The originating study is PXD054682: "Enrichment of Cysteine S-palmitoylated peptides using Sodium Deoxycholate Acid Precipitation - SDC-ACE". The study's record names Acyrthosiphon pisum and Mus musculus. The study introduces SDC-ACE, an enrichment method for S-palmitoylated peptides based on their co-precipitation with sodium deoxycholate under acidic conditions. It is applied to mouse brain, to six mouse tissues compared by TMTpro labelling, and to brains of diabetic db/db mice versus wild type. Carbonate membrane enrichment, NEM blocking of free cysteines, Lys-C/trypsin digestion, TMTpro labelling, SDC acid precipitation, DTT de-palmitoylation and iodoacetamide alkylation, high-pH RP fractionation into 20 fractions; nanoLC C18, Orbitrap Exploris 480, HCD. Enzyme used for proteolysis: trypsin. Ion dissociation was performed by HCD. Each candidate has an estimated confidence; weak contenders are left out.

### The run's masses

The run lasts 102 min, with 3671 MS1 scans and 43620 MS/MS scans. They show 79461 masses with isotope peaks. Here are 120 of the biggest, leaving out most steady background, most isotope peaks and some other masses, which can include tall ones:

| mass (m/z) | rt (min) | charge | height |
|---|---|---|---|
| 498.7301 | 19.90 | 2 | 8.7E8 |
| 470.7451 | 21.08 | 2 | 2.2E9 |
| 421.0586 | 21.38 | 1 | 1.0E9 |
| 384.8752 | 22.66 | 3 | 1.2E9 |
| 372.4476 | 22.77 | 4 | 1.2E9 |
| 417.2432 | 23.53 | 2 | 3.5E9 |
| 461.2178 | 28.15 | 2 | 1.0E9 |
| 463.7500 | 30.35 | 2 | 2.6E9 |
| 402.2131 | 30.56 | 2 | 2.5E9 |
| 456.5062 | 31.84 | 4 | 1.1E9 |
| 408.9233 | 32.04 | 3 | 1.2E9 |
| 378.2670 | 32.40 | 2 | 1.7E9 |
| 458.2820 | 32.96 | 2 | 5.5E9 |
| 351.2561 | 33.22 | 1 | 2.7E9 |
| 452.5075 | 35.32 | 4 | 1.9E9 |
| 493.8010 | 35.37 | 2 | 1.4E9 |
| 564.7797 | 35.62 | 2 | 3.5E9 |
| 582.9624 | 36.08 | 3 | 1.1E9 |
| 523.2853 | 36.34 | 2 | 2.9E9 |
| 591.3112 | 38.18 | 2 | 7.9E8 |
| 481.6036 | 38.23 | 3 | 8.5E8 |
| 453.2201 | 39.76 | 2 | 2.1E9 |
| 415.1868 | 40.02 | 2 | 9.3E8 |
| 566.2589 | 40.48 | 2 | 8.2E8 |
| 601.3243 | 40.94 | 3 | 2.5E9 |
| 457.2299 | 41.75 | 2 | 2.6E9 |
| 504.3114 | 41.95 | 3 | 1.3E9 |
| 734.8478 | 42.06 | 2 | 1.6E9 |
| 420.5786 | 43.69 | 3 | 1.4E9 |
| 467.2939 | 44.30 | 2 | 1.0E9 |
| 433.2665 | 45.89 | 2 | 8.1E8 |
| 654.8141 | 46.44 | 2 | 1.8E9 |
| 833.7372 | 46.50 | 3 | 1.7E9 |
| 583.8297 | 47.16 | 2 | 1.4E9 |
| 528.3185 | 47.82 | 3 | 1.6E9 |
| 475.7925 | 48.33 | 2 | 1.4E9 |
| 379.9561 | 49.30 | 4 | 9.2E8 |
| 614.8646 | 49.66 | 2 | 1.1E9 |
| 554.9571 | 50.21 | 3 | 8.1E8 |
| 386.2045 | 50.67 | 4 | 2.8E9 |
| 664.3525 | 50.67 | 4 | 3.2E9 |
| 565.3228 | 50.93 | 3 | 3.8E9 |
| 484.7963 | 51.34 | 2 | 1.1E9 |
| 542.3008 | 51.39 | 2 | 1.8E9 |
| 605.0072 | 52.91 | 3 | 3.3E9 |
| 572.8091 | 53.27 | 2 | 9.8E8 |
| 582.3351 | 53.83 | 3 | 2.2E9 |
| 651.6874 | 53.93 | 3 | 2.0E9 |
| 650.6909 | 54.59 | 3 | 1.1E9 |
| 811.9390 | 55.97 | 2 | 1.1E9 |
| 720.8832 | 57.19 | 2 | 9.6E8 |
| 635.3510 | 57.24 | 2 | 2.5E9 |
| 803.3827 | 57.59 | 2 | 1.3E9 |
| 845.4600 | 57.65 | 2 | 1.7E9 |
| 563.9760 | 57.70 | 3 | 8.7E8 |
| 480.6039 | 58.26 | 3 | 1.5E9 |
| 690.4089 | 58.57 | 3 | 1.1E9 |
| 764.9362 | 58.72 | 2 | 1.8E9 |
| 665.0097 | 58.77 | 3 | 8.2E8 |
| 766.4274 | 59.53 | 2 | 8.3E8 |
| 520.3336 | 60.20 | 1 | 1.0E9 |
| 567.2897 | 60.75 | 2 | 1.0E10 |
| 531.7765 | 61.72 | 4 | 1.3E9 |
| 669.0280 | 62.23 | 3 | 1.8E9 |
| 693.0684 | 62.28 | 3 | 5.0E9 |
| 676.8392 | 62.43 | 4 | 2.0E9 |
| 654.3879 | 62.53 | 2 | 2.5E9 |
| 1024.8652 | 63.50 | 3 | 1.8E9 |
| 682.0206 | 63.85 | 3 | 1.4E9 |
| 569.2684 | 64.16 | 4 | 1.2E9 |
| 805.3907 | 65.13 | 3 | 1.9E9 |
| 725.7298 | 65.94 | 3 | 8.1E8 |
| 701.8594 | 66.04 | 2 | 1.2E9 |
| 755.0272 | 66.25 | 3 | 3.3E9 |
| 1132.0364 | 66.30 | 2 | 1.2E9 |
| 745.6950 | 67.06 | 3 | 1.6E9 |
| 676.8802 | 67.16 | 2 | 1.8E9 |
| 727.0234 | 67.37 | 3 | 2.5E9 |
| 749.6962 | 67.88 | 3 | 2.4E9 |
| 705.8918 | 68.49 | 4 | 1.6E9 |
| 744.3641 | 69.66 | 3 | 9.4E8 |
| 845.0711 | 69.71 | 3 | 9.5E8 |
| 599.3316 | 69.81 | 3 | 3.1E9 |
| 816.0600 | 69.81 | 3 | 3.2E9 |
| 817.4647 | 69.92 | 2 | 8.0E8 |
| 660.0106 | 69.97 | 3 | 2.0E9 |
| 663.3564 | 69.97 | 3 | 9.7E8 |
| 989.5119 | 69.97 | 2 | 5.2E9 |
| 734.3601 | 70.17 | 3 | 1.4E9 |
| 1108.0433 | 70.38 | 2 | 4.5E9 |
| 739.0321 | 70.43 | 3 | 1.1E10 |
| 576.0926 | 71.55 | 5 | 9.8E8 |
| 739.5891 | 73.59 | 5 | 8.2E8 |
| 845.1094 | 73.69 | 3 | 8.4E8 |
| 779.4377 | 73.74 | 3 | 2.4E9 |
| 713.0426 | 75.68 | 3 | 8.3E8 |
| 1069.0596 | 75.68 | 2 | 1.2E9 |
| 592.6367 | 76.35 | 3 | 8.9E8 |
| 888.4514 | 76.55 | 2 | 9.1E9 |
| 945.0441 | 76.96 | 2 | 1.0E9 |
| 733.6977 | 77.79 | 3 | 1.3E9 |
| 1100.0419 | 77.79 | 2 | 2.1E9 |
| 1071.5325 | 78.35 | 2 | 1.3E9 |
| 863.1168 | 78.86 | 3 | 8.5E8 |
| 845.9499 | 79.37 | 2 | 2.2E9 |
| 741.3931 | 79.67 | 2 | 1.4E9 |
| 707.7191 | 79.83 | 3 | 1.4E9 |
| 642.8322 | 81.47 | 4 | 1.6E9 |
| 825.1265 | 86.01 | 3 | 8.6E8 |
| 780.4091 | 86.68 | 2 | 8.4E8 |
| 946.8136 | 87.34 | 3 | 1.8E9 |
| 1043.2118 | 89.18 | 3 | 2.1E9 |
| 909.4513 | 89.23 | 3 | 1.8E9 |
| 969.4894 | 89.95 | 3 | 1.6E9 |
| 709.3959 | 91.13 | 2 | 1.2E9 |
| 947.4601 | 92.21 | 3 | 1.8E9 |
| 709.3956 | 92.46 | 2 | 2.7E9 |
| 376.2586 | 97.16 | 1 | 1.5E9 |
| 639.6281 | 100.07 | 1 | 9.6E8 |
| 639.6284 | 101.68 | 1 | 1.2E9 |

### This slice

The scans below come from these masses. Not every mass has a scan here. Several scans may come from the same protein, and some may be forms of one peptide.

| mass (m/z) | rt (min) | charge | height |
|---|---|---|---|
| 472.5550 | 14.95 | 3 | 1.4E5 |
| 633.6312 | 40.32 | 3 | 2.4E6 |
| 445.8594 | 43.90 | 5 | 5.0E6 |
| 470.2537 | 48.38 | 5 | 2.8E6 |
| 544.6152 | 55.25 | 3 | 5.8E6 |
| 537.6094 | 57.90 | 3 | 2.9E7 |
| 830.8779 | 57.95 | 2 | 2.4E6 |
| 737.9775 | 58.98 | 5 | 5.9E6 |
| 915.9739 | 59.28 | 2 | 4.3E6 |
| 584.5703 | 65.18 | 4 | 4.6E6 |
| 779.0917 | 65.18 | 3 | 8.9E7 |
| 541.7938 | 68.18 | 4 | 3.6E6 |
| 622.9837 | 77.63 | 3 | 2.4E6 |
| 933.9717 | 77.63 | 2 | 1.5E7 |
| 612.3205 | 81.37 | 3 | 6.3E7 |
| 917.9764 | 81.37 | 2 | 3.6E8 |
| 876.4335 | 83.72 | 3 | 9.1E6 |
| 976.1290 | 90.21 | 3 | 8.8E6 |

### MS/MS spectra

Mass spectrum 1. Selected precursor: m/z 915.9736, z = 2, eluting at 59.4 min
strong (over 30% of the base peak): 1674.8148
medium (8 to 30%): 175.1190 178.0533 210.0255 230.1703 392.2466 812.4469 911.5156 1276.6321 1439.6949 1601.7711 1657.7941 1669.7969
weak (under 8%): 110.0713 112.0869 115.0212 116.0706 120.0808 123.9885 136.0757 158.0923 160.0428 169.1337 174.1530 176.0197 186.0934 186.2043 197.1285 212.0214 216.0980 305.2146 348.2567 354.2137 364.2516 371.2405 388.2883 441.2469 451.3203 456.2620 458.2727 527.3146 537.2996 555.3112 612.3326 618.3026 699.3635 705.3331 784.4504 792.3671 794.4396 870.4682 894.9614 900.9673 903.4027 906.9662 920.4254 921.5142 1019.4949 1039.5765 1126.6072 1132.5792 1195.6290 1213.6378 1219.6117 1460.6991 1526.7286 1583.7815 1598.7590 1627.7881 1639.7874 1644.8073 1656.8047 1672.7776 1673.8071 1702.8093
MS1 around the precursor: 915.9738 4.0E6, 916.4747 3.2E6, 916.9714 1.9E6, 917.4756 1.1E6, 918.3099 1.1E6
Explained peaks: 175.1190 -> y1; 371.2405 -> y3; 458.2727 -> y4; 618.3026 -> y5; 705.3331 -> y6; 792.3671 -> y7; 920.4254 -> y8; 1019.4949 -> y9; 1132.5792 -> y10; 1219.6117 -> y11; 1276.6321 -> y12; 1439.6949 -> y13; 392.2466 -> b1; 555.3112 -> b2; 612.3326 -> b3; 699.3635 -> b4; 812.4469 -> b5; 911.5156 -> b6; 1039.5765 -> b7; 1126.6072 -> b8; 1213.6378 -> b9; 1460.6991 -> b11; 158.0923 -> y1-NH3; 354.2137 -> y3-NH3; 441.2469 -> y4-NH3; 903.4027 -> y8-NH3; 537.2996 -> b2-H2O; 794.4396 -> b5-H2O; 1195.6290 -> b9-H2O; 1639.7874 -> b13-NH3; 364.2516 -> a1; 527.3146 -> a2; 784.4504 -> a5; 906.9662 -> precursor-H2O 2+; 112.0869 -> Imm-R-NH3; 136.0757 -> Imm-Y; 305.2146 -> tag ion
Candidate peptides:
#1 [TMTpro]-SYGSLVQSSC[Carbamidomethyl]SPVR (99%)

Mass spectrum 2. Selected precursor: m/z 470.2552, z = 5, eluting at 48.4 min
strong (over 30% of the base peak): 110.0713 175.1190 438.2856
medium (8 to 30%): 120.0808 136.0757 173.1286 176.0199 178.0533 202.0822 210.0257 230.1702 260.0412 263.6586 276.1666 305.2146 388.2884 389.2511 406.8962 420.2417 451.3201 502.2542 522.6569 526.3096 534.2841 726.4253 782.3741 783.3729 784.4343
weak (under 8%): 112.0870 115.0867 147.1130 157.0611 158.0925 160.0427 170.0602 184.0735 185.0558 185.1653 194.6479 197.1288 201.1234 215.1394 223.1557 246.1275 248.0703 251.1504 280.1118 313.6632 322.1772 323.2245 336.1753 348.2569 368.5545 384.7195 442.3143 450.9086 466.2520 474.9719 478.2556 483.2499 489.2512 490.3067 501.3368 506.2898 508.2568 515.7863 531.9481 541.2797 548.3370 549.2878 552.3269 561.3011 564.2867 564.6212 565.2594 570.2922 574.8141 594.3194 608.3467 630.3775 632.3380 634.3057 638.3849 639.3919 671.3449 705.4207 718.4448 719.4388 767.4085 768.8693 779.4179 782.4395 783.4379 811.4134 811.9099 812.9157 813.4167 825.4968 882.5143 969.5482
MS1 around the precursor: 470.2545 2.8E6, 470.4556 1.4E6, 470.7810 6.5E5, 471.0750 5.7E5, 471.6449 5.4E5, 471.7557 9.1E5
Explained peaks: 175.1190 -> y1; 276.1666 -> y2; 389.2511 -> y3; 526.3096 -> y4; 263.6586 -> y4 2+; 639.3919 -> y5; 726.4253 -> y6; 825.4968 -> y7; 882.5143 -> y8; 969.5482 -> y9; 420.2417 -> b1; 534.2841 -> b2; 671.3449 -> b3; 336.1753 -> b3 2+; 552.3269 -> b4 2+; 368.5545 -> b4 3+; 406.8962 -> b5 3+; 489.2512 -> b7 3+; 508.2568 -> b8 3+; 811.4134 -> b9 2+; 541.2797 -> b9 3+; 570.2922 -> b10 3+; 158.0925 -> y1-NH3; 506.2898 -> a2; 110.0713 -> Imm-H; 112.0870 -> Imm-R-NH3; 305.2146 -> tag ion; 811.9099 -> b9 2+ isotope
Candidate peptides:
#1 [TMTpro]-DNHK[TMTpro]DC[Carbamidomethyl]SGVSLHLTR (99%)

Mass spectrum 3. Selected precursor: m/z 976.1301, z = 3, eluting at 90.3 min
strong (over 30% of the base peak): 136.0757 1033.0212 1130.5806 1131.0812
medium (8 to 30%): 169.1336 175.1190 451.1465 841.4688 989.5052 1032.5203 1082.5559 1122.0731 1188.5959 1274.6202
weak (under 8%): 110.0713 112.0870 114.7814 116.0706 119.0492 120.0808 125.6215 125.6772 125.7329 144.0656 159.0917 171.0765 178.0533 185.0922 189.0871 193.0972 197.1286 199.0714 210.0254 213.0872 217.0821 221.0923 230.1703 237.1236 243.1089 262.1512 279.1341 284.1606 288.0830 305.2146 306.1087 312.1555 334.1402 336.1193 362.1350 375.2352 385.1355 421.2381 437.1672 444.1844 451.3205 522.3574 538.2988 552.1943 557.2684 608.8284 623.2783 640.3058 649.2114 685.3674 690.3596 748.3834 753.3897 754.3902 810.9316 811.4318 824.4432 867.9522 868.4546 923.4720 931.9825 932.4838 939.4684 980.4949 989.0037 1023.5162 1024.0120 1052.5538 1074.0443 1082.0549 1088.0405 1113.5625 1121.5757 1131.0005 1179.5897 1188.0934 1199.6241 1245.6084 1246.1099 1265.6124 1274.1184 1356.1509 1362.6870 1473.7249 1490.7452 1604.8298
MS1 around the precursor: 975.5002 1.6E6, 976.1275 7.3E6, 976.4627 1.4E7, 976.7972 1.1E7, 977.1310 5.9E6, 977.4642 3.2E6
Explained peaks: 175.1190 -> y1; 262.1512 -> y2; 375.2352 -> y3; 538.2988 -> y4; 685.3674 -> y5; 841.4688 -> y6; 421.2381 -> y6 2+; 608.8284 -> y9 2+; 690.3596 -> y10 2+; 754.3902 -> y11 2+; 810.9316 -> y12 2+; 867.9522 -> y13 2+; 931.9825 -> y14 2+; 989.0037 -> y15 2+; 1032.5203 -> y16 2+; 1082.0549 -> y17 2+; 1130.5806 -> y18 2+; 1188.0934 -> y19 2+; 1245.6084 -> y20 2+; 1274.1184 -> y21 2+; 217.0821 -> b2; 437.1672 -> b4; 552.1943 -> b5; 824.4432 -> y6-NH3; 939.4684 -> y7-NH3; 1052.5538 -> y8-NH3; 1199.6241 -> y9-NH3; 1362.6870 -> y10-NH3; 1490.7452 -> y11-NH3; 923.4720 -> y14-NH3 2+; 980.4949 -> y15-NH3 2+; 1023.5162 -> y16-H2O 2+; 1024.0120 -> y16-NH3 2+; 1121.5757 -> y18-H2O 2+; 1122.0731 -> y18-NH3 2+; 1179.5897 -> y19-NH3 2+; 1265.6124 -> y21-NH3 2+; 199.0714 -> b2-H2O; 362.1350 -> b3-H2O; 649.2114 -> b6-H2O; 189.0871 -> a2; 169.1336 -> PV-CO internal; 185.0922 -> DP-CO internal; 193.0972 -> YG-CO internal; 197.1286 -> PV internal; 213.0872 -> DP internal; 221.0923 -> YG internal; 243.1089 -> NQ internal; 284.1606 -> PVS internal; 288.0830 -> GDD internal; 312.1555 -> DPV internal; 336.1193 -> YGD internal; 385.1355 -> GDDP internal; 444.1844 -> SNQN internal; 451.1465 -> YGDD internal; 640.3058 -> PVSNQN internal; 112.0870 -> Imm-R-NH3; 120.0808 -> Imm-F; 136.0757 -> Imm-Y; 811.4318 -> y12 2+ isotope; 868.4546 -> y13 2+ isotope; 932.4838 -> y14 2+ isotope; 989.5052 -> y15 2+ isotope; 1033.0212 -> y16 2+ isotope; 1131.0812 -> y18 2+ isotope
Candidate peptides:
#1 DTYGDDPVSNQNIQYFLDRFYLSR (99%)

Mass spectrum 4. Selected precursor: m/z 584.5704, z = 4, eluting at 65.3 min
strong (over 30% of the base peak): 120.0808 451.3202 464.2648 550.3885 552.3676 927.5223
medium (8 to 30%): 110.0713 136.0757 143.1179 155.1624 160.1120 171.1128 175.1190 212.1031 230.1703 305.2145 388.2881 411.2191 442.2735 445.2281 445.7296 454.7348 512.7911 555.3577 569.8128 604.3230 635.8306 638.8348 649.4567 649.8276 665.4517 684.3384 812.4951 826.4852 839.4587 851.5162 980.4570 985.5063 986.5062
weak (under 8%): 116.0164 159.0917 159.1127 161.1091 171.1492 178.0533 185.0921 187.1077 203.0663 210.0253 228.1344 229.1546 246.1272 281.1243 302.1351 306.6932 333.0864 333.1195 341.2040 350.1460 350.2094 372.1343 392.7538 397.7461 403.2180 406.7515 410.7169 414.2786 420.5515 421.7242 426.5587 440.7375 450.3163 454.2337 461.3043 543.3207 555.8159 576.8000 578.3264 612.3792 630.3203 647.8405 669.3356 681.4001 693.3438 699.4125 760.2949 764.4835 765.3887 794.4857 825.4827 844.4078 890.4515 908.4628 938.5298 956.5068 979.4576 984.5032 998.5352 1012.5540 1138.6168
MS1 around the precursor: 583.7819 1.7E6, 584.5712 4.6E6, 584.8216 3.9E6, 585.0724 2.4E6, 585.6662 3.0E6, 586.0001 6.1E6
Explained peaks: 451.3202 -> y1; 550.3885 -> y2; 649.4567 -> y3; 764.4835 -> y4; 851.5162 -> y5; 442.2735 -> b1; 555.3577 -> b2; 612.3792 -> b3; 306.6932 -> b3 2+; 699.4125 -> b4; 350.2094 -> b4 2+; 812.4951 -> b5; 406.7515 -> b5 2+; 927.5223 -> b6; 464.2648 -> b6 2+; 512.7911 -> b7 2+; 1138.6168 -> b8; 569.8128 -> b8 2+; 649.8276 -> b9 2+; 693.3438 -> b10 2+; 647.8405 -> y9-NH3 2+; 681.4001 -> b4-H2O; 341.2040 -> b4-H2O 2+; 794.4857 -> b5-H2O; 397.7461 -> b5-H2O 2+; 684.3384 -> b10-H2O 2+; 414.2786 -> a1; 143.1179 -> IG-CO internal; 159.1127 -> SV-CO internal; 171.1128 -> IG internal; 187.1077 -> SV internal; 203.0663 -> SD internal; 212.1031 -> PN internal; 302.1351 -> VSD internal; 372.1343 -> PNC[Carbamidomethyl] internal; 110.0713 -> Imm-H; 305.2145 -> tag ion
Candidate peptides:
#1 [TMTpro]-HIGSIDPNC[Carbamidomethyl]SVSDVVK[TMTpro] (99%)

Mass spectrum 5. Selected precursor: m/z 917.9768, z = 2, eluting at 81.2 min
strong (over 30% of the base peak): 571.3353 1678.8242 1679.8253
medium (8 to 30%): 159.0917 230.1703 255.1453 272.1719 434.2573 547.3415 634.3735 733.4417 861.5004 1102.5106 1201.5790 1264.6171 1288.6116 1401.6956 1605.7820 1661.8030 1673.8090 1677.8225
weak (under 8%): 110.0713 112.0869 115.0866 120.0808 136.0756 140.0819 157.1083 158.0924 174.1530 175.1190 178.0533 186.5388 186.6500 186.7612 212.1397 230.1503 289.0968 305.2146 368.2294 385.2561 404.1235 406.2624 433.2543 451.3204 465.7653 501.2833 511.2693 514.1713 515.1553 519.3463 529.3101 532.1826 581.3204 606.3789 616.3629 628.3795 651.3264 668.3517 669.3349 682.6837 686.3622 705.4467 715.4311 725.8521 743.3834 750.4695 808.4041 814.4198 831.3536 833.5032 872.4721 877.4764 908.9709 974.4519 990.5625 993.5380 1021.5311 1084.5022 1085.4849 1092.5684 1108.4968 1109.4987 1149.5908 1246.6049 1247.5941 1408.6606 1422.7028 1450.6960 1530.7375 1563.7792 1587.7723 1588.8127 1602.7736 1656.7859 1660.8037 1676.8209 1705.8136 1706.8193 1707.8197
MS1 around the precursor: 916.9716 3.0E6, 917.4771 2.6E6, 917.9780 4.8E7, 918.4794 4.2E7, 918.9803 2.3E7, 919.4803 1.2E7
Explained peaks: 175.1190 -> y1; 272.1719 -> y2; 385.2561 -> y3; 571.3353 -> y4; 686.3622 -> y5; 743.3834 -> y6; 814.4198 -> y7; 974.4519 -> y8; 1102.5106 -> y9; 1201.5790 -> y10; 1288.6116 -> y11; 1401.6956 -> y12; 434.2573 -> b1; 547.3415 -> b2; 634.3735 -> b3; 733.4417 -> b4; 861.5004 -> b5; 1021.5311 -> b6; 1092.5684 -> b7; 1149.5908 -> b8; 1264.6171 -> b9; 1450.6960 -> b10; 1563.7792 -> b11; 157.1083 -> y1-H2O; 158.0924 -> y1-NH3; 255.1453 -> y2-NH3; 368.2294 -> y3-NH3; 668.3517 -> y5-H2O; 669.3349 -> y5-NH3; 1084.5022 -> y9-H2O; 1085.4849 -> y9-NH3; 616.3629 -> b3-H2O; 715.4311 -> b4-H2O; 1246.6049 -> b9-H2O; 1247.5941 -> b9-NH3; 406.2624 -> a1; 519.3463 -> a2; 606.3789 -> a3; 705.4467 -> a4; 833.5032 -> a5; 993.5380 -> a6; 1422.7028 -> a10; 908.9709 -> precursor-H2O 2+; 289.0968 -> QC[Carbamidomethyl] internal; 404.1235 -> C[Carbamidomethyl]AGD internal; 112.0869 -> Imm-R-NH3; 159.0917 -> Imm-W; 305.2146 -> tag ion
Candidate peptides:
#1 [TMTpro]-ELSVQC[Carbamidomethyl]AGDWLPR (99%)

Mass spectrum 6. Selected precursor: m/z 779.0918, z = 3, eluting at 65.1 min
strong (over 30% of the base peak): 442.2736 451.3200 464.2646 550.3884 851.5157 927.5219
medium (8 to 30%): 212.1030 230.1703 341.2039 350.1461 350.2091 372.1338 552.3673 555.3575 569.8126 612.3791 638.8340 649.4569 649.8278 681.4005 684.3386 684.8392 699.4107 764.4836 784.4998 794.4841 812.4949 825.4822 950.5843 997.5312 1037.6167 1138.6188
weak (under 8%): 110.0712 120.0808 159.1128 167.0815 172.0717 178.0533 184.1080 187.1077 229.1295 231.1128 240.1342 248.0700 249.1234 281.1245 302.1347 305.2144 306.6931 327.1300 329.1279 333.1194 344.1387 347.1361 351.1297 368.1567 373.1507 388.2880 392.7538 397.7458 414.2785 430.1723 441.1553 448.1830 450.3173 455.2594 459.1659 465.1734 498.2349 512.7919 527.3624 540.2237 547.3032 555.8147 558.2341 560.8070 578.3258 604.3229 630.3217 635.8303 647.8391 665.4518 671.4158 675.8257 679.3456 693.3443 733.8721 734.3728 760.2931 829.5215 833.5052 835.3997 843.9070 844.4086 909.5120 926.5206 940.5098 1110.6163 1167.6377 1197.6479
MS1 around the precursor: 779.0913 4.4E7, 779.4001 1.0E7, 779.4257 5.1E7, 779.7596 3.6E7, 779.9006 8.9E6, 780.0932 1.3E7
The same neutral mass as scan 4, in a different charge state and at about the same time. Shared peaks include that scan's b8 2+, b9 2+, b10 2+, y1, y2, y3, y4 and y5.
Explained peaks: 451.3200 -> y1; 550.3884 -> y2; 649.4569 -> y3; 764.4836 -> y4; 851.5157 -> y5; 950.5843 -> y6; 1037.6167 -> y7; 1197.6479 -> y8; 442.2736 -> b1; 555.3575 -> b2; 612.3791 -> b3; 306.6931 -> b3 2+; 699.4107 -> b4; 350.2091 -> b4 2+; 812.4949 -> b5; 927.5219 -> b6; 464.2646 -> b6 2+; 512.7919 -> b7 2+; 1138.6188 -> b8; 569.8126 -> b8 2+; 649.8278 -> b9 2+; 693.3443 -> b10 2+; 843.9070 -> b13 2+; 833.5052 -> y5-H2O; 647.8391 -> y9-NH3 2+; 681.4005 -> b4-H2O; 341.2039 -> b4-H2O 2+; 794.4841 -> b5-H2O; 397.7458 -> b5-H2O 2+; 909.5120 -> b6-H2O; 455.2594 -> b6-H2O 2+; 560.8070 -> b8-H2O 2+; 684.3386 -> b10-H2O 2+; 733.8721 -> b11-H2O 2+; 835.3997 -> b13-NH3 2+; 414.2785 -> a1; 527.3624 -> a2; 671.4158 -> a4; 784.4998 -> a5; 1110.6163 -> a8; 159.1128 -> SV-CO internal; 184.1080 -> PN-CO internal; 187.1077 -> SV internal; 212.1030 -> PN internal; 248.0700 -> C[Carbamidomethyl]S internal; 302.1347 -> VSD internal; 327.1300 -> DPN internal; 329.1279 -> C[Carbamidomethyl]SV-H2O internal; 347.1361 -> C[Carbamidomethyl]SV internal; 372.1338 -> PNC[Carbamidomethyl] internal; 459.1659 -> PNC[Carbamidomethyl]S internal; 558.2341 -> PNC[Carbamidomethyl]SV internal; 110.0712 -> Imm-H; 305.2144 -> tag ion; 684.8392 -> b10-H2O 2+ isotope; 734.3728 -> b11-H2O 2+ isotope; 844.4086 -> b13 2+ isotope
Candidate peptides:
#1 [TMTpro]-HIGSIDPNC[Carbamidomethyl]SVSDVVK[TMTpro] (99%)

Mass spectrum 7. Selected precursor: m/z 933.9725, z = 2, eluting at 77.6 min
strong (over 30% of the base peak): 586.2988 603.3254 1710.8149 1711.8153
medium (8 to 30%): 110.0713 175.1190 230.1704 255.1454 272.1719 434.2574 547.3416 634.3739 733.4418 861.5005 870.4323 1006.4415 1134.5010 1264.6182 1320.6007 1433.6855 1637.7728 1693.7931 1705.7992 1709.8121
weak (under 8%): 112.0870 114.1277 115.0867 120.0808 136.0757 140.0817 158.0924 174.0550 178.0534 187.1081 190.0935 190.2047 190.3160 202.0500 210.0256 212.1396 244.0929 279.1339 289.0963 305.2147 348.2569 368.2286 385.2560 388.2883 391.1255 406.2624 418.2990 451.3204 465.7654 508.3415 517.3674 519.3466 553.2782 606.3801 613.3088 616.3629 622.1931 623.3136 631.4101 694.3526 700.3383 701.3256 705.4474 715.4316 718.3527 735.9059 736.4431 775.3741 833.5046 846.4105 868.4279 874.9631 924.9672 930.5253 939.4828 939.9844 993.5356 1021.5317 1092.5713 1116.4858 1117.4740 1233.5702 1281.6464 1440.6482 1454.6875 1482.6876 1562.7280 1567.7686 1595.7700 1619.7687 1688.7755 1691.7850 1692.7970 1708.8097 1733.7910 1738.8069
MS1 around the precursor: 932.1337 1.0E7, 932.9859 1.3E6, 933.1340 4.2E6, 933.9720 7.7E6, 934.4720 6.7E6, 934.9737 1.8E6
Against scan 5, the neutral mass is about 31.99 Da heavier. The peaks in common include scan 5's b4, b5, b6, b7, b9, y1, y2 and y3. Moved by the same mass: scan 5's b10 to 1482.6876, b11 to 1595.7700, y4 to 603.3254, y5 to 718.3527, y6 to 775.3741.
Explained peaks: 175.1190 -> y1; 272.1719 -> y2; 385.2560 -> y3; 603.3254 -> y4; 718.3527 -> y5; 775.3741 -> y6; 846.4105 -> y7; 1006.4415 -> y8; 1134.5010 -> y9; 1233.5702 -> y10; 1320.6007 -> y11; 1433.6855 -> y12; 434.2574 -> b1; 547.3416 -> b2; 634.3739 -> b3; 733.4418 -> b4; 861.5005 -> b5; 1021.5317 -> b6; 1092.5713 -> b7; 1264.6182 -> b9; 1482.6876 -> b10; 1595.7700 -> b11; 158.0924 -> y1-NH3; 255.1454 -> y2-NH3; 368.2286 -> y3-NH3; 586.2988 -> y4-NH3; 700.3383 -> y5-H2O; 701.3256 -> y5-NH3; 1116.4858 -> y9-H2O; 1117.4740 -> y9-NH3; 616.3629 -> b3-H2O; 715.4316 -> b4-H2O; 406.2624 -> a1; 519.3466 -> a2; 606.3801 -> a3; 705.4474 -> a4; 833.5046 -> a5; 993.5356 -> a6; 1454.6875 -> a10; 1567.7686 -> a11; 924.9672 -> precursor-H2O 2+; 187.1081 -> SV internal; 244.0929 -> AGD internal; 289.0963 -> QC[Carbamidomethyl] internal; 391.1255 -> GDW[Dioxidation] internal; 112.0870 -> Imm-R-NH3; 305.2147 -> tag ion
Candidate peptides:
#1 [TMTpro]-ELSVQC[Carbamidomethyl]AGDW[Dioxidation]LPR (90%)

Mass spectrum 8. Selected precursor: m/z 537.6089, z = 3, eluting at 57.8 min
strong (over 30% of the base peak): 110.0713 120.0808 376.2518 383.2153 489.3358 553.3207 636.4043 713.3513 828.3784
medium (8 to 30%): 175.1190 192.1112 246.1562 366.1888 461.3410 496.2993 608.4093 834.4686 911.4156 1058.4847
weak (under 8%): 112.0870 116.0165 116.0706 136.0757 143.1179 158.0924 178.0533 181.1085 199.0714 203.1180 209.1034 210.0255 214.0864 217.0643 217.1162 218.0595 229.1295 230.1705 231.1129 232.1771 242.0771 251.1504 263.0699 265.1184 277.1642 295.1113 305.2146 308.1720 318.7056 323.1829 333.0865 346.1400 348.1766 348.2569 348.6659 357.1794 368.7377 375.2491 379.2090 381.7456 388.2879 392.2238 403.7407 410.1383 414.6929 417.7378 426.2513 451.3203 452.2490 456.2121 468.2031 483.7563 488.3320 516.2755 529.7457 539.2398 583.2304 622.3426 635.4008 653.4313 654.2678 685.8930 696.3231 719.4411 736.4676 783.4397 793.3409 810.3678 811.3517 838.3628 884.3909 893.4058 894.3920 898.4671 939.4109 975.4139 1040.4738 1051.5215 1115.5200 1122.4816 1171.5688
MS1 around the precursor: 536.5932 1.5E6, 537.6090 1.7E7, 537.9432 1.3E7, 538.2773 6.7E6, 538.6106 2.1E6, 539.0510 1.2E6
Explained peaks: 175.1190 -> y1; 246.1562 -> y2; 383.2153 -> y3; 192.1112 -> y3 2+; 496.2993 -> y4; 553.3207 -> y5; 277.1642 -> y5 2+; 713.3513 -> y6; 357.1794 -> y6 2+; 828.3784 -> y7; 414.6929 -> y7 2+; 975.4139 -> y8; 1122.4816 -> y9; 376.2518 -> b1; 489.3358 -> b2; 636.4043 -> b3; 783.4397 -> b4; 898.4671 -> b5; 1115.5200 -> b7; 158.0924 -> y1-NH3; 229.1295 -> y2-NH3; 366.1888 -> y3-NH3; 696.3231 -> y6-NH3; 348.6659 -> y6-NH3 2+; 810.3678 -> y7-H2O; 811.3517 -> y7-NH3; 911.4156 -> y8-CH4SO; 1058.4847 -> y9-CH4SO; 1171.5688 -> y10-CH4SO; 719.4411 -> b4-CH4SO; 834.4686 -> b5-CH4SO; 1051.5215 -> b7-CH4SO; 348.2569 -> a1; 461.3410 -> a2; 608.4093 -> a3; 516.2755 -> precursor-CH4SO 3+; 181.1085 -> HA-CO internal; 209.1034 -> HA internal; 218.0595 -> C[Carbamidomethyl]G internal; 251.1504 -> IH internal; 263.0699 -> M[Oxidation]D internal; 295.1113 -> FM[Oxidation] internal; 308.1720 -> GIH internal; 333.0865 -> DC[Carbamidomethyl]G internal; 379.2090 -> GIHA internal; 410.1383 -> FM[Oxidation]D internal; 468.2031 -> C[Carbamidomethyl]GIH internal; 110.0713 -> Imm-H; 112.0870 -> Imm-R-NH3; 120.0808 -> Imm-F; 305.2146 -> tag ion
Candidate peptides:
#1 [TMTpro]-AIFM[Oxidation]DC[Carbamidomethyl]GIHAR (99%)

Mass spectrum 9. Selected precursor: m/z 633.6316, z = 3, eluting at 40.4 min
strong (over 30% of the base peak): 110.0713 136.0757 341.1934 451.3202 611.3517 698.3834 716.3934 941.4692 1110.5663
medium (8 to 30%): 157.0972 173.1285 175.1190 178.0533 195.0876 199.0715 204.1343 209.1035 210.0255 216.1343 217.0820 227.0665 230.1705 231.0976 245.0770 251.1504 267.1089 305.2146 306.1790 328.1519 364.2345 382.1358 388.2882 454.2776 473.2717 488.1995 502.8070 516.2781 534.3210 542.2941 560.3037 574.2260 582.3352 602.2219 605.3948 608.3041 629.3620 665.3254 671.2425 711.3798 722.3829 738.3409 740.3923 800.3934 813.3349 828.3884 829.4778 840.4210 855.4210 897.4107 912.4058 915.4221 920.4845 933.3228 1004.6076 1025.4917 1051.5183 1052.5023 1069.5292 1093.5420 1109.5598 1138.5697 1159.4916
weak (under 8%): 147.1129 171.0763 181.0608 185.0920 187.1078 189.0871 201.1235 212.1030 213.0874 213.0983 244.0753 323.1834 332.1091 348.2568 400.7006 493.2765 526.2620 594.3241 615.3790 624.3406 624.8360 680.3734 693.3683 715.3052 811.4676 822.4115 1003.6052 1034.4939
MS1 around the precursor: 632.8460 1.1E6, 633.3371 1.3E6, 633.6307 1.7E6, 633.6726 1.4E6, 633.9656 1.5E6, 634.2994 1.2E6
Explained peaks: 451.3202 -> y1; 611.3517 -> y2; 306.1790 -> y2 2+; 740.3923 -> y3; 855.4210 -> y4; 364.2345 -> b3; 493.2765 -> b4; 608.3041 -> b5; 665.3254 -> b6; 828.3884 -> b7; 915.4221 -> b8; 1159.4916 -> b10; 594.3241 -> y2-NH3; 722.3829 -> y3-H2O; 897.4107 -> b8-H2O; 800.3934 -> a7; 332.1091 -> SED internal; 382.1358 -> HED internal; 110.0713 -> Imm-H; 136.0757 -> Imm-Y; 305.2146 -> tag ion
Candidate peptides:
#1 IIHEDGYSEDEC[Carbamidomethyl]K[TMTpro] (99%)

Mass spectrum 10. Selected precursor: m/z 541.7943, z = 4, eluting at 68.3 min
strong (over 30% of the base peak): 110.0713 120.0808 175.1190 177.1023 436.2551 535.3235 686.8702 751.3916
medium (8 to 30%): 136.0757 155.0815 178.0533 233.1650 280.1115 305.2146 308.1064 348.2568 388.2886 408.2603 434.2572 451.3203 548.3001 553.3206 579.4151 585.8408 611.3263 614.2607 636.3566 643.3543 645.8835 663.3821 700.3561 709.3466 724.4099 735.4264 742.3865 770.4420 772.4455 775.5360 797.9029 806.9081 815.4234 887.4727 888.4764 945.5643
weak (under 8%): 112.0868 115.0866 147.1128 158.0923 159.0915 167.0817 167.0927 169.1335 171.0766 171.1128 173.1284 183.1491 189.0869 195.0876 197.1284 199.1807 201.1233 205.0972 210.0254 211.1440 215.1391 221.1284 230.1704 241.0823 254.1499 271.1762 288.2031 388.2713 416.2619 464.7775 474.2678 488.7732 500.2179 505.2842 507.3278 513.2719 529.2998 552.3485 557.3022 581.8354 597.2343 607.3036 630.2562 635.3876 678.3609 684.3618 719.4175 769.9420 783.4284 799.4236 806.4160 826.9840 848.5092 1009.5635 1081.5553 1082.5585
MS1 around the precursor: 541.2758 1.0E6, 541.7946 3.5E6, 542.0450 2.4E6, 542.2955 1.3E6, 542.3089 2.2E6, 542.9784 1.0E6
Explained peaks: 175.1190 -> y1; 288.2031 -> y2; 635.3876 -> y5; 772.4455 -> y6; 464.7775 -> y7 2+; 529.2998 -> y8 2+; 585.8408 -> y9 2+; 643.3543 -> y10 2+; 686.8702 -> y11 2+; 751.3916 -> y12 2+; 815.4234 -> y13 2+; 436.2551 -> b1; 535.3235 -> b2; 663.3821 -> b3; 158.0923 -> y1-NH3; 271.1762 -> y2-NH3; 678.3609 -> y11-NH3 2+; 742.3865 -> y12-H2O 2+; 806.9081 -> y13-NH3 2+; 806.4160 -> b11-NH3 2+; 408.2603 -> a1; 507.3278 -> a2; 173.1284 -> VT-CO internal; 201.1233 -> VT internal; 110.0713 -> Imm-H; 112.0868 -> Imm-R-NH3; 120.0808 -> Imm-F; 305.2146 -> tag ion
Candidate peptides:
#1 [TMTpro]-MVQESDLERHVTFLR (99%)

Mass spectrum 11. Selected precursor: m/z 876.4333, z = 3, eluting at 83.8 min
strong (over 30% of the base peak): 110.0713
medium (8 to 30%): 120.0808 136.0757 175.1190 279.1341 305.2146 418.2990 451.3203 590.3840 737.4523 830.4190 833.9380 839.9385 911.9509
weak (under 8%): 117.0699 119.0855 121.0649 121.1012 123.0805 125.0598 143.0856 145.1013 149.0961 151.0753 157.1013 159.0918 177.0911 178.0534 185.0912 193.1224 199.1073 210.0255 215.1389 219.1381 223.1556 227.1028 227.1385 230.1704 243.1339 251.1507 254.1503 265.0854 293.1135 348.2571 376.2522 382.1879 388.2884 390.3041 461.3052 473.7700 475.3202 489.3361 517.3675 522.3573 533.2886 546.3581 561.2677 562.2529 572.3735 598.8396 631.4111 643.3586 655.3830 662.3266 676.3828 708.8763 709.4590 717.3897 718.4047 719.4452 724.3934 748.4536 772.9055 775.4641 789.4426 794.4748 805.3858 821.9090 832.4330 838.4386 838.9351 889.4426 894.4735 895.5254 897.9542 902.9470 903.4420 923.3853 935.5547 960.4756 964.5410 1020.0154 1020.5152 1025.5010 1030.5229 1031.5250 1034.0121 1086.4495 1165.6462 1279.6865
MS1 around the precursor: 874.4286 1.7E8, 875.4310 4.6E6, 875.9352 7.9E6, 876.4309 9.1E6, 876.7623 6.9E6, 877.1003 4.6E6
Explained peaks: 561.2677 -> y4; 805.3858 -> y6; 418.2990 -> b1; 489.3361 -> b2; 590.3840 -> b3; 737.4523 -> b4; 935.5547 -> b6; 1165.6462 -> b8; 1279.6865 -> b9; 708.8763 -> b10 2+; 772.9055 -> b11 2+; 830.4190 -> b12 2+; 911.9509 -> b13 2+; 960.4756 -> b14 2+; 1034.0121 -> b15 2+; 293.1135 -> y2-H2O; 572.3735 -> b3-H2O; 719.4452 -> b4-H2O; 821.9090 -> b12-NH3 2+; 902.9470 -> b13-H2O 2+; 903.4420 -> b13-NH3 2+; 1025.5010 -> b15-NH3 2+; 390.3041 -> a1; 709.4590 -> a4; 199.1073 -> PT internal; 215.1389 -> IE-CO internal; 223.1556 -> HI-CO internal; 243.1339 -> IE internal; 251.1507 -> HI internal; 382.1879 -> PFH internal; 110.0713 -> Imm-H; 120.0808 -> Imm-F; 136.0757 -> Imm-Y; 305.2146 -> tag ion
Candidate peptides:
#1 [TMTpro]-LATFPTTENHQDYPFHIEY (99%)

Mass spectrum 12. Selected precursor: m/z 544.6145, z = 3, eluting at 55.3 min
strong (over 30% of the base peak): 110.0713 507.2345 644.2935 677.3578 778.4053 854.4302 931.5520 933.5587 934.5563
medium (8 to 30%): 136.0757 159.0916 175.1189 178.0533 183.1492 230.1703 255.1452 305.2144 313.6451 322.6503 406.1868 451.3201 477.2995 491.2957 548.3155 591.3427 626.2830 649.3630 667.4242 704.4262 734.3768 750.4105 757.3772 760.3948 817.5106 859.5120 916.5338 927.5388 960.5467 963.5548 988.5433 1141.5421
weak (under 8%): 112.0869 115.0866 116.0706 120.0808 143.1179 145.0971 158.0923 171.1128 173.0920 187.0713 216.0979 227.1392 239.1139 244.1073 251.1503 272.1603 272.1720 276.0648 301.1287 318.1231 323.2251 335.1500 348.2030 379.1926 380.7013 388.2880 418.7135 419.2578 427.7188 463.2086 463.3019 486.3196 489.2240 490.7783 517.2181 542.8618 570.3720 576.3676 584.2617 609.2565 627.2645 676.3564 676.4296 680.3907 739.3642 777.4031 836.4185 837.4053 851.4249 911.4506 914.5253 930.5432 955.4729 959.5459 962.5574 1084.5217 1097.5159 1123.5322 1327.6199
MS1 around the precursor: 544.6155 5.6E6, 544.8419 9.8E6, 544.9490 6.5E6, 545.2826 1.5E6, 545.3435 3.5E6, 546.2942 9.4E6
Explained peaks: 175.1189 -> y1; 335.1500 -> y2; 406.1868 -> y3; 507.2345 -> y4; 644.2935 -> y5; 322.6503 -> y5 2+; 757.3772 -> y6; 379.1926 -> y6 2+; 854.4302 -> y7; 427.7188 -> y7 2+; 955.4729 -> y8; 1084.5217 -> y9; 1141.5421 -> y10; 491.2957 -> b1; 548.3155 -> b2; 677.3578 -> b3; 778.4053 -> b4; 988.5433 -> b6; 158.0923 -> y1-NH3; 318.1231 -> y2-NH3; 489.2240 -> y4-H2O; 626.2830 -> y5-H2O; 627.2645 -> y5-NH3; 313.6451 -> y5-H2O 2+; 739.3642 -> y6-H2O; 836.4185 -> y7-H2O; 837.4053 -> y7-NH3; 418.7135 -> y7-H2O 2+; 1123.5322 -> y10-H2O; 760.3948 -> b4-H2O; 463.3019 -> a1; 649.3630 -> a3; 750.4105 -> a4; 960.5467 -> a6; 145.0971 -> TA-CO internal; 173.0920 -> TA internal; 187.0713 -> GE internal; 239.1139 -> HT internal; 251.1503 -> LH internal; 348.2030 -> PLH internal; 110.0713 -> Imm-H; 112.0869 -> Imm-R-NH3; 159.0916 -> Imm-W; 305.2144 -> tag ion
Candidate peptides:
#1 [TMTpro]-WGETPLHTAC[Carbamidomethyl]R (99%)

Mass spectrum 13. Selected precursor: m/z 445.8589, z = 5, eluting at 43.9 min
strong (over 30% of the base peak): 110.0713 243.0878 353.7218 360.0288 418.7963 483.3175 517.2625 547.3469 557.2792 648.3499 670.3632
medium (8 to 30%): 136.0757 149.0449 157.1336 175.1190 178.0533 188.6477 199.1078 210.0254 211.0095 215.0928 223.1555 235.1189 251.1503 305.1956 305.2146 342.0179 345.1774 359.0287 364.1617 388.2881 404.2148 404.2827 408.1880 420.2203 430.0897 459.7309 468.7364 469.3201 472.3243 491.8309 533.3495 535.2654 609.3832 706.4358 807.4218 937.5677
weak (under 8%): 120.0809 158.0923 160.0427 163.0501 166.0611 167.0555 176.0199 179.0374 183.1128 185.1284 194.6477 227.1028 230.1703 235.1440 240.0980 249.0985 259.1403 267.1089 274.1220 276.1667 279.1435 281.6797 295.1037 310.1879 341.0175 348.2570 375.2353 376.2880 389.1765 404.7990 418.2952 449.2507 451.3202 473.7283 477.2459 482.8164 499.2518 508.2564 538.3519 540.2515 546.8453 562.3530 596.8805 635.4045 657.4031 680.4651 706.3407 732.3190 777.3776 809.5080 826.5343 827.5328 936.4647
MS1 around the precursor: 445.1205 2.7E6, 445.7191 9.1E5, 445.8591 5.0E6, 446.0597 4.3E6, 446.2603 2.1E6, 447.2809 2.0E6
Explained peaks: 175.1190 -> y1; 276.1667 -> y2; 420.2203 -> y4; 557.2792 -> y5; 279.1435 -> y5 2+; 670.3632 -> y6; 807.4218 -> y7; 404.2148 -> y7 2+; 936.4647 -> y8; 468.7364 -> y8 2+; 517.2625 -> y9 2+; 345.1774 -> y9 3+; 404.2827 -> b1; 418.7963 -> b2 2+; 483.3175 -> b3 2+; 547.3469 -> b4 2+; 596.8805 -> b5 2+; 158.0923 -> y1-NH3; 259.1403 -> y2-NH3; 540.2515 -> y5-NH3; 459.7309 -> y8-H2O 2+; 508.2564 -> y9-H2O 2+; 376.2880 -> a1; 199.1078 -> PE-CO internal; 223.1555 -> HL-CO internal; 227.1028 -> PE internal; 249.0985 -> EH-H2O internal; 251.1503 -> HL internal; 267.1089 -> EH internal; 364.1617 -> PEH internal; 477.2459 -> PEHL internal; 562.3530 -> K[TMTpro]E internal; 110.0713 -> Imm-H; 305.2146 -> tag ion
Candidate peptides:
#1 [TMTpro]-VK[TMTpro]EQVPEHLHGSTR (99%)

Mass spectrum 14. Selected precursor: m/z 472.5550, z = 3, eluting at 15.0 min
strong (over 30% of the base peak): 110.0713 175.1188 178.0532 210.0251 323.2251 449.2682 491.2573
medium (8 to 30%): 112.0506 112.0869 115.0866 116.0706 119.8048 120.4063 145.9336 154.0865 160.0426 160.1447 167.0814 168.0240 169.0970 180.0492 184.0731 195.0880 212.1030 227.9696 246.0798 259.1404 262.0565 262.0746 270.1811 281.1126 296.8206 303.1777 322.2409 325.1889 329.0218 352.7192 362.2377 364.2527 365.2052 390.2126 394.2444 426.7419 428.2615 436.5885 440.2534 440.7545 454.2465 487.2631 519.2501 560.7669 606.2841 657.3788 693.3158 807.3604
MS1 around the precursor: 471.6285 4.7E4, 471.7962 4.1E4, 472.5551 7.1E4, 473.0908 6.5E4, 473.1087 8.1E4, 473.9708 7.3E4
Explained peaks: 175.1188 -> y1; 390.2126 -> y3; 491.2573 -> y4; 606.2841 -> y5; 693.3158 -> y6; 807.3604 -> y7; 362.2377 -> b1; 449.2682 -> b2; 259.1404 -> y2-NH3; 112.0869 -> Imm-R-NH3
Candidate peptides:
#1 [TMTpro]-GSC[Carbamidomethyl]NSDTNTR (99%)

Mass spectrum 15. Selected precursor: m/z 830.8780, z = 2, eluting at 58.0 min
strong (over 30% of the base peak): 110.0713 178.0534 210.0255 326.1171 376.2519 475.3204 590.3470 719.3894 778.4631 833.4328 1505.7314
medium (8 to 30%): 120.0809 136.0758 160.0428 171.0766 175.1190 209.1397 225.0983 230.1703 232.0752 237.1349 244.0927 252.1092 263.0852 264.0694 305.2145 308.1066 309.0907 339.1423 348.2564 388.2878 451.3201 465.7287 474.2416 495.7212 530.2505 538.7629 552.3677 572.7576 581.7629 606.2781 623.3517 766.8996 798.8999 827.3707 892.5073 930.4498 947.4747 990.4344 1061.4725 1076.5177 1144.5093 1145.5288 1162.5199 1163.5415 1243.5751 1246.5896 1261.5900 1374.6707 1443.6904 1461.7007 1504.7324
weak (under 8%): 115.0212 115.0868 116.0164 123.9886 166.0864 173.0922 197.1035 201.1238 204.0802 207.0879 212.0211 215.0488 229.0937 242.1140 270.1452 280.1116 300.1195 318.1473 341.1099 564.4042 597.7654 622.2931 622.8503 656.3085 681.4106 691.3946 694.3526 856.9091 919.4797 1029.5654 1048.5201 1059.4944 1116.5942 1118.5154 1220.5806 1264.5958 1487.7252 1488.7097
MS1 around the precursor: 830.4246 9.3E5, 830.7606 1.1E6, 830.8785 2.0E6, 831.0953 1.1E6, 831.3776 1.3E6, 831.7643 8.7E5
Explained peaks: 166.0864 -> y1; 326.1171 -> y2; 376.2519 -> b1; 475.3204 -> b2; 590.3470 -> b3; 719.3894 -> b4; 833.4328 -> b5; 947.4747 -> b6; 1076.5177 -> b7; 1163.5415 -> b8; 1264.5958 -> b9; 308.1066 -> y2-H2O; 930.4498 -> b6-NH3; 1059.4944 -> b7-NH3; 1246.5896 -> b9-H2O; 348.2564 -> a1; 691.3946 -> a4; 919.4797 -> a6; 1048.5201 -> a7; 120.0809 -> Imm-F; 305.2145 -> tag ion
Candidate peptides:
#1 [TMTpro]-AVDENNESTAC[Carbamidomethyl]F (99%)

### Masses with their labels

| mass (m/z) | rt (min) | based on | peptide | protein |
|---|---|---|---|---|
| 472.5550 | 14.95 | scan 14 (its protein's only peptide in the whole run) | [TMTpro]-GSC[Carbamidomethyl]NSDTNTR | Kcnj16 (rests on one peptide) |
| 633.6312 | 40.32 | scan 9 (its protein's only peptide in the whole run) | IIHEDGYSEDEC[Carbamidomethyl]K[TMTpro] | Gnai3 (rests on one peptide) |
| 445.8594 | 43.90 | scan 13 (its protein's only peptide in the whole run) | [TMTpro]-VK[TMTpro]EQVPEHLHGSTR | Entpd3 (rests on one peptide) |
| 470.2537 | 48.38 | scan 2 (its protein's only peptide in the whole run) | [TMTpro]-DNHK[TMTpro]DC[Carbamidomethyl]SGVSLHLTR | Pam (rests on one peptide) |
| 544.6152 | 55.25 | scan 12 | [TMTpro]-WGETPLHTAC[Carbamidomethyl]R | Ankfy1 |
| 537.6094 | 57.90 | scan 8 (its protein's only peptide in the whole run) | [TMTpro]-AIFM[Oxidation]DC[Carbamidomethyl]GIHAR | Cpa3 (rests on one peptide) |
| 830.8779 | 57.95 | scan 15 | [TMTpro]-AVDENNESTAC[Carbamidomethyl]F | Ankfy1 |
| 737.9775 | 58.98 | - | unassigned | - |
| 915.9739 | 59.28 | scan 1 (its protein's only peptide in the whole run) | [TMTpro]-SYGSLVQSSC[Carbamidomethyl]SPVR | Lysmd1 (rests on one peptide) |
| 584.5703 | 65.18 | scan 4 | [TMTpro]-HIGSIDPNC[Carbamidomethyl]SVSDVVK[TMTpro] | Pdk2 |
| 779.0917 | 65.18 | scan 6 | [TMTpro]-HIGSIDPNC[Carbamidomethyl]SVSDVVK[TMTpro] | Pdk2 |
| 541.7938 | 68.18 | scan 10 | [TMTpro]-MVQESDLERHVTFLR | Alg2 |
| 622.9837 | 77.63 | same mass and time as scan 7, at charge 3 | [TMTpro]-ELSVQC[Carbamidomethyl]AGDW[Dioxidation]LPR | Alg2 |
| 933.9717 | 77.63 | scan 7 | [TMTpro]-ELSVQC[Carbamidomethyl]AGDW[Dioxidation]LPR | Alg2 |
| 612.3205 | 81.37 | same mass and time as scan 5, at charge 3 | [TMTpro]-ELSVQC[Carbamidomethyl]AGDWLPR | Alg2 |
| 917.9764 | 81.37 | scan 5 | [TMTpro]-ELSVQC[Carbamidomethyl]AGDWLPR | Alg2 |
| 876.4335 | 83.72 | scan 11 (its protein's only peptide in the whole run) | [TMTpro]-LATFPTTENHQDYPFHIEY | Akr1e2 (rests on one peptide) |
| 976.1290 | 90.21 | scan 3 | DTYGDDPVSNQNIQYFLDRFYLSR | Pdk2 |

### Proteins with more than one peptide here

- Scans 3, 4 and 6: 2 peptides of [Pyruvate dehydrogenase (acetyl-transferring)] kinase isozyme 2, mitochondrial (Pdk2, Q9JK42). These scans cover residues 139-162 and 187-202 of its 407 residues.
- Scans 5, 7 and 10: 2 peptides of Alpha-1,3/1,6-mannosyltransferase ALG2 (Alg2, Q9DBE8). These scans cover residues 65-77 and 287-301 of its 415 residues.
- Scans 12 and 15: 2 peptides of Rabankyrin-5 (Ankfy1, Q810B6). These scans cover residues 490-500 and 732-743 of its 1169 residues.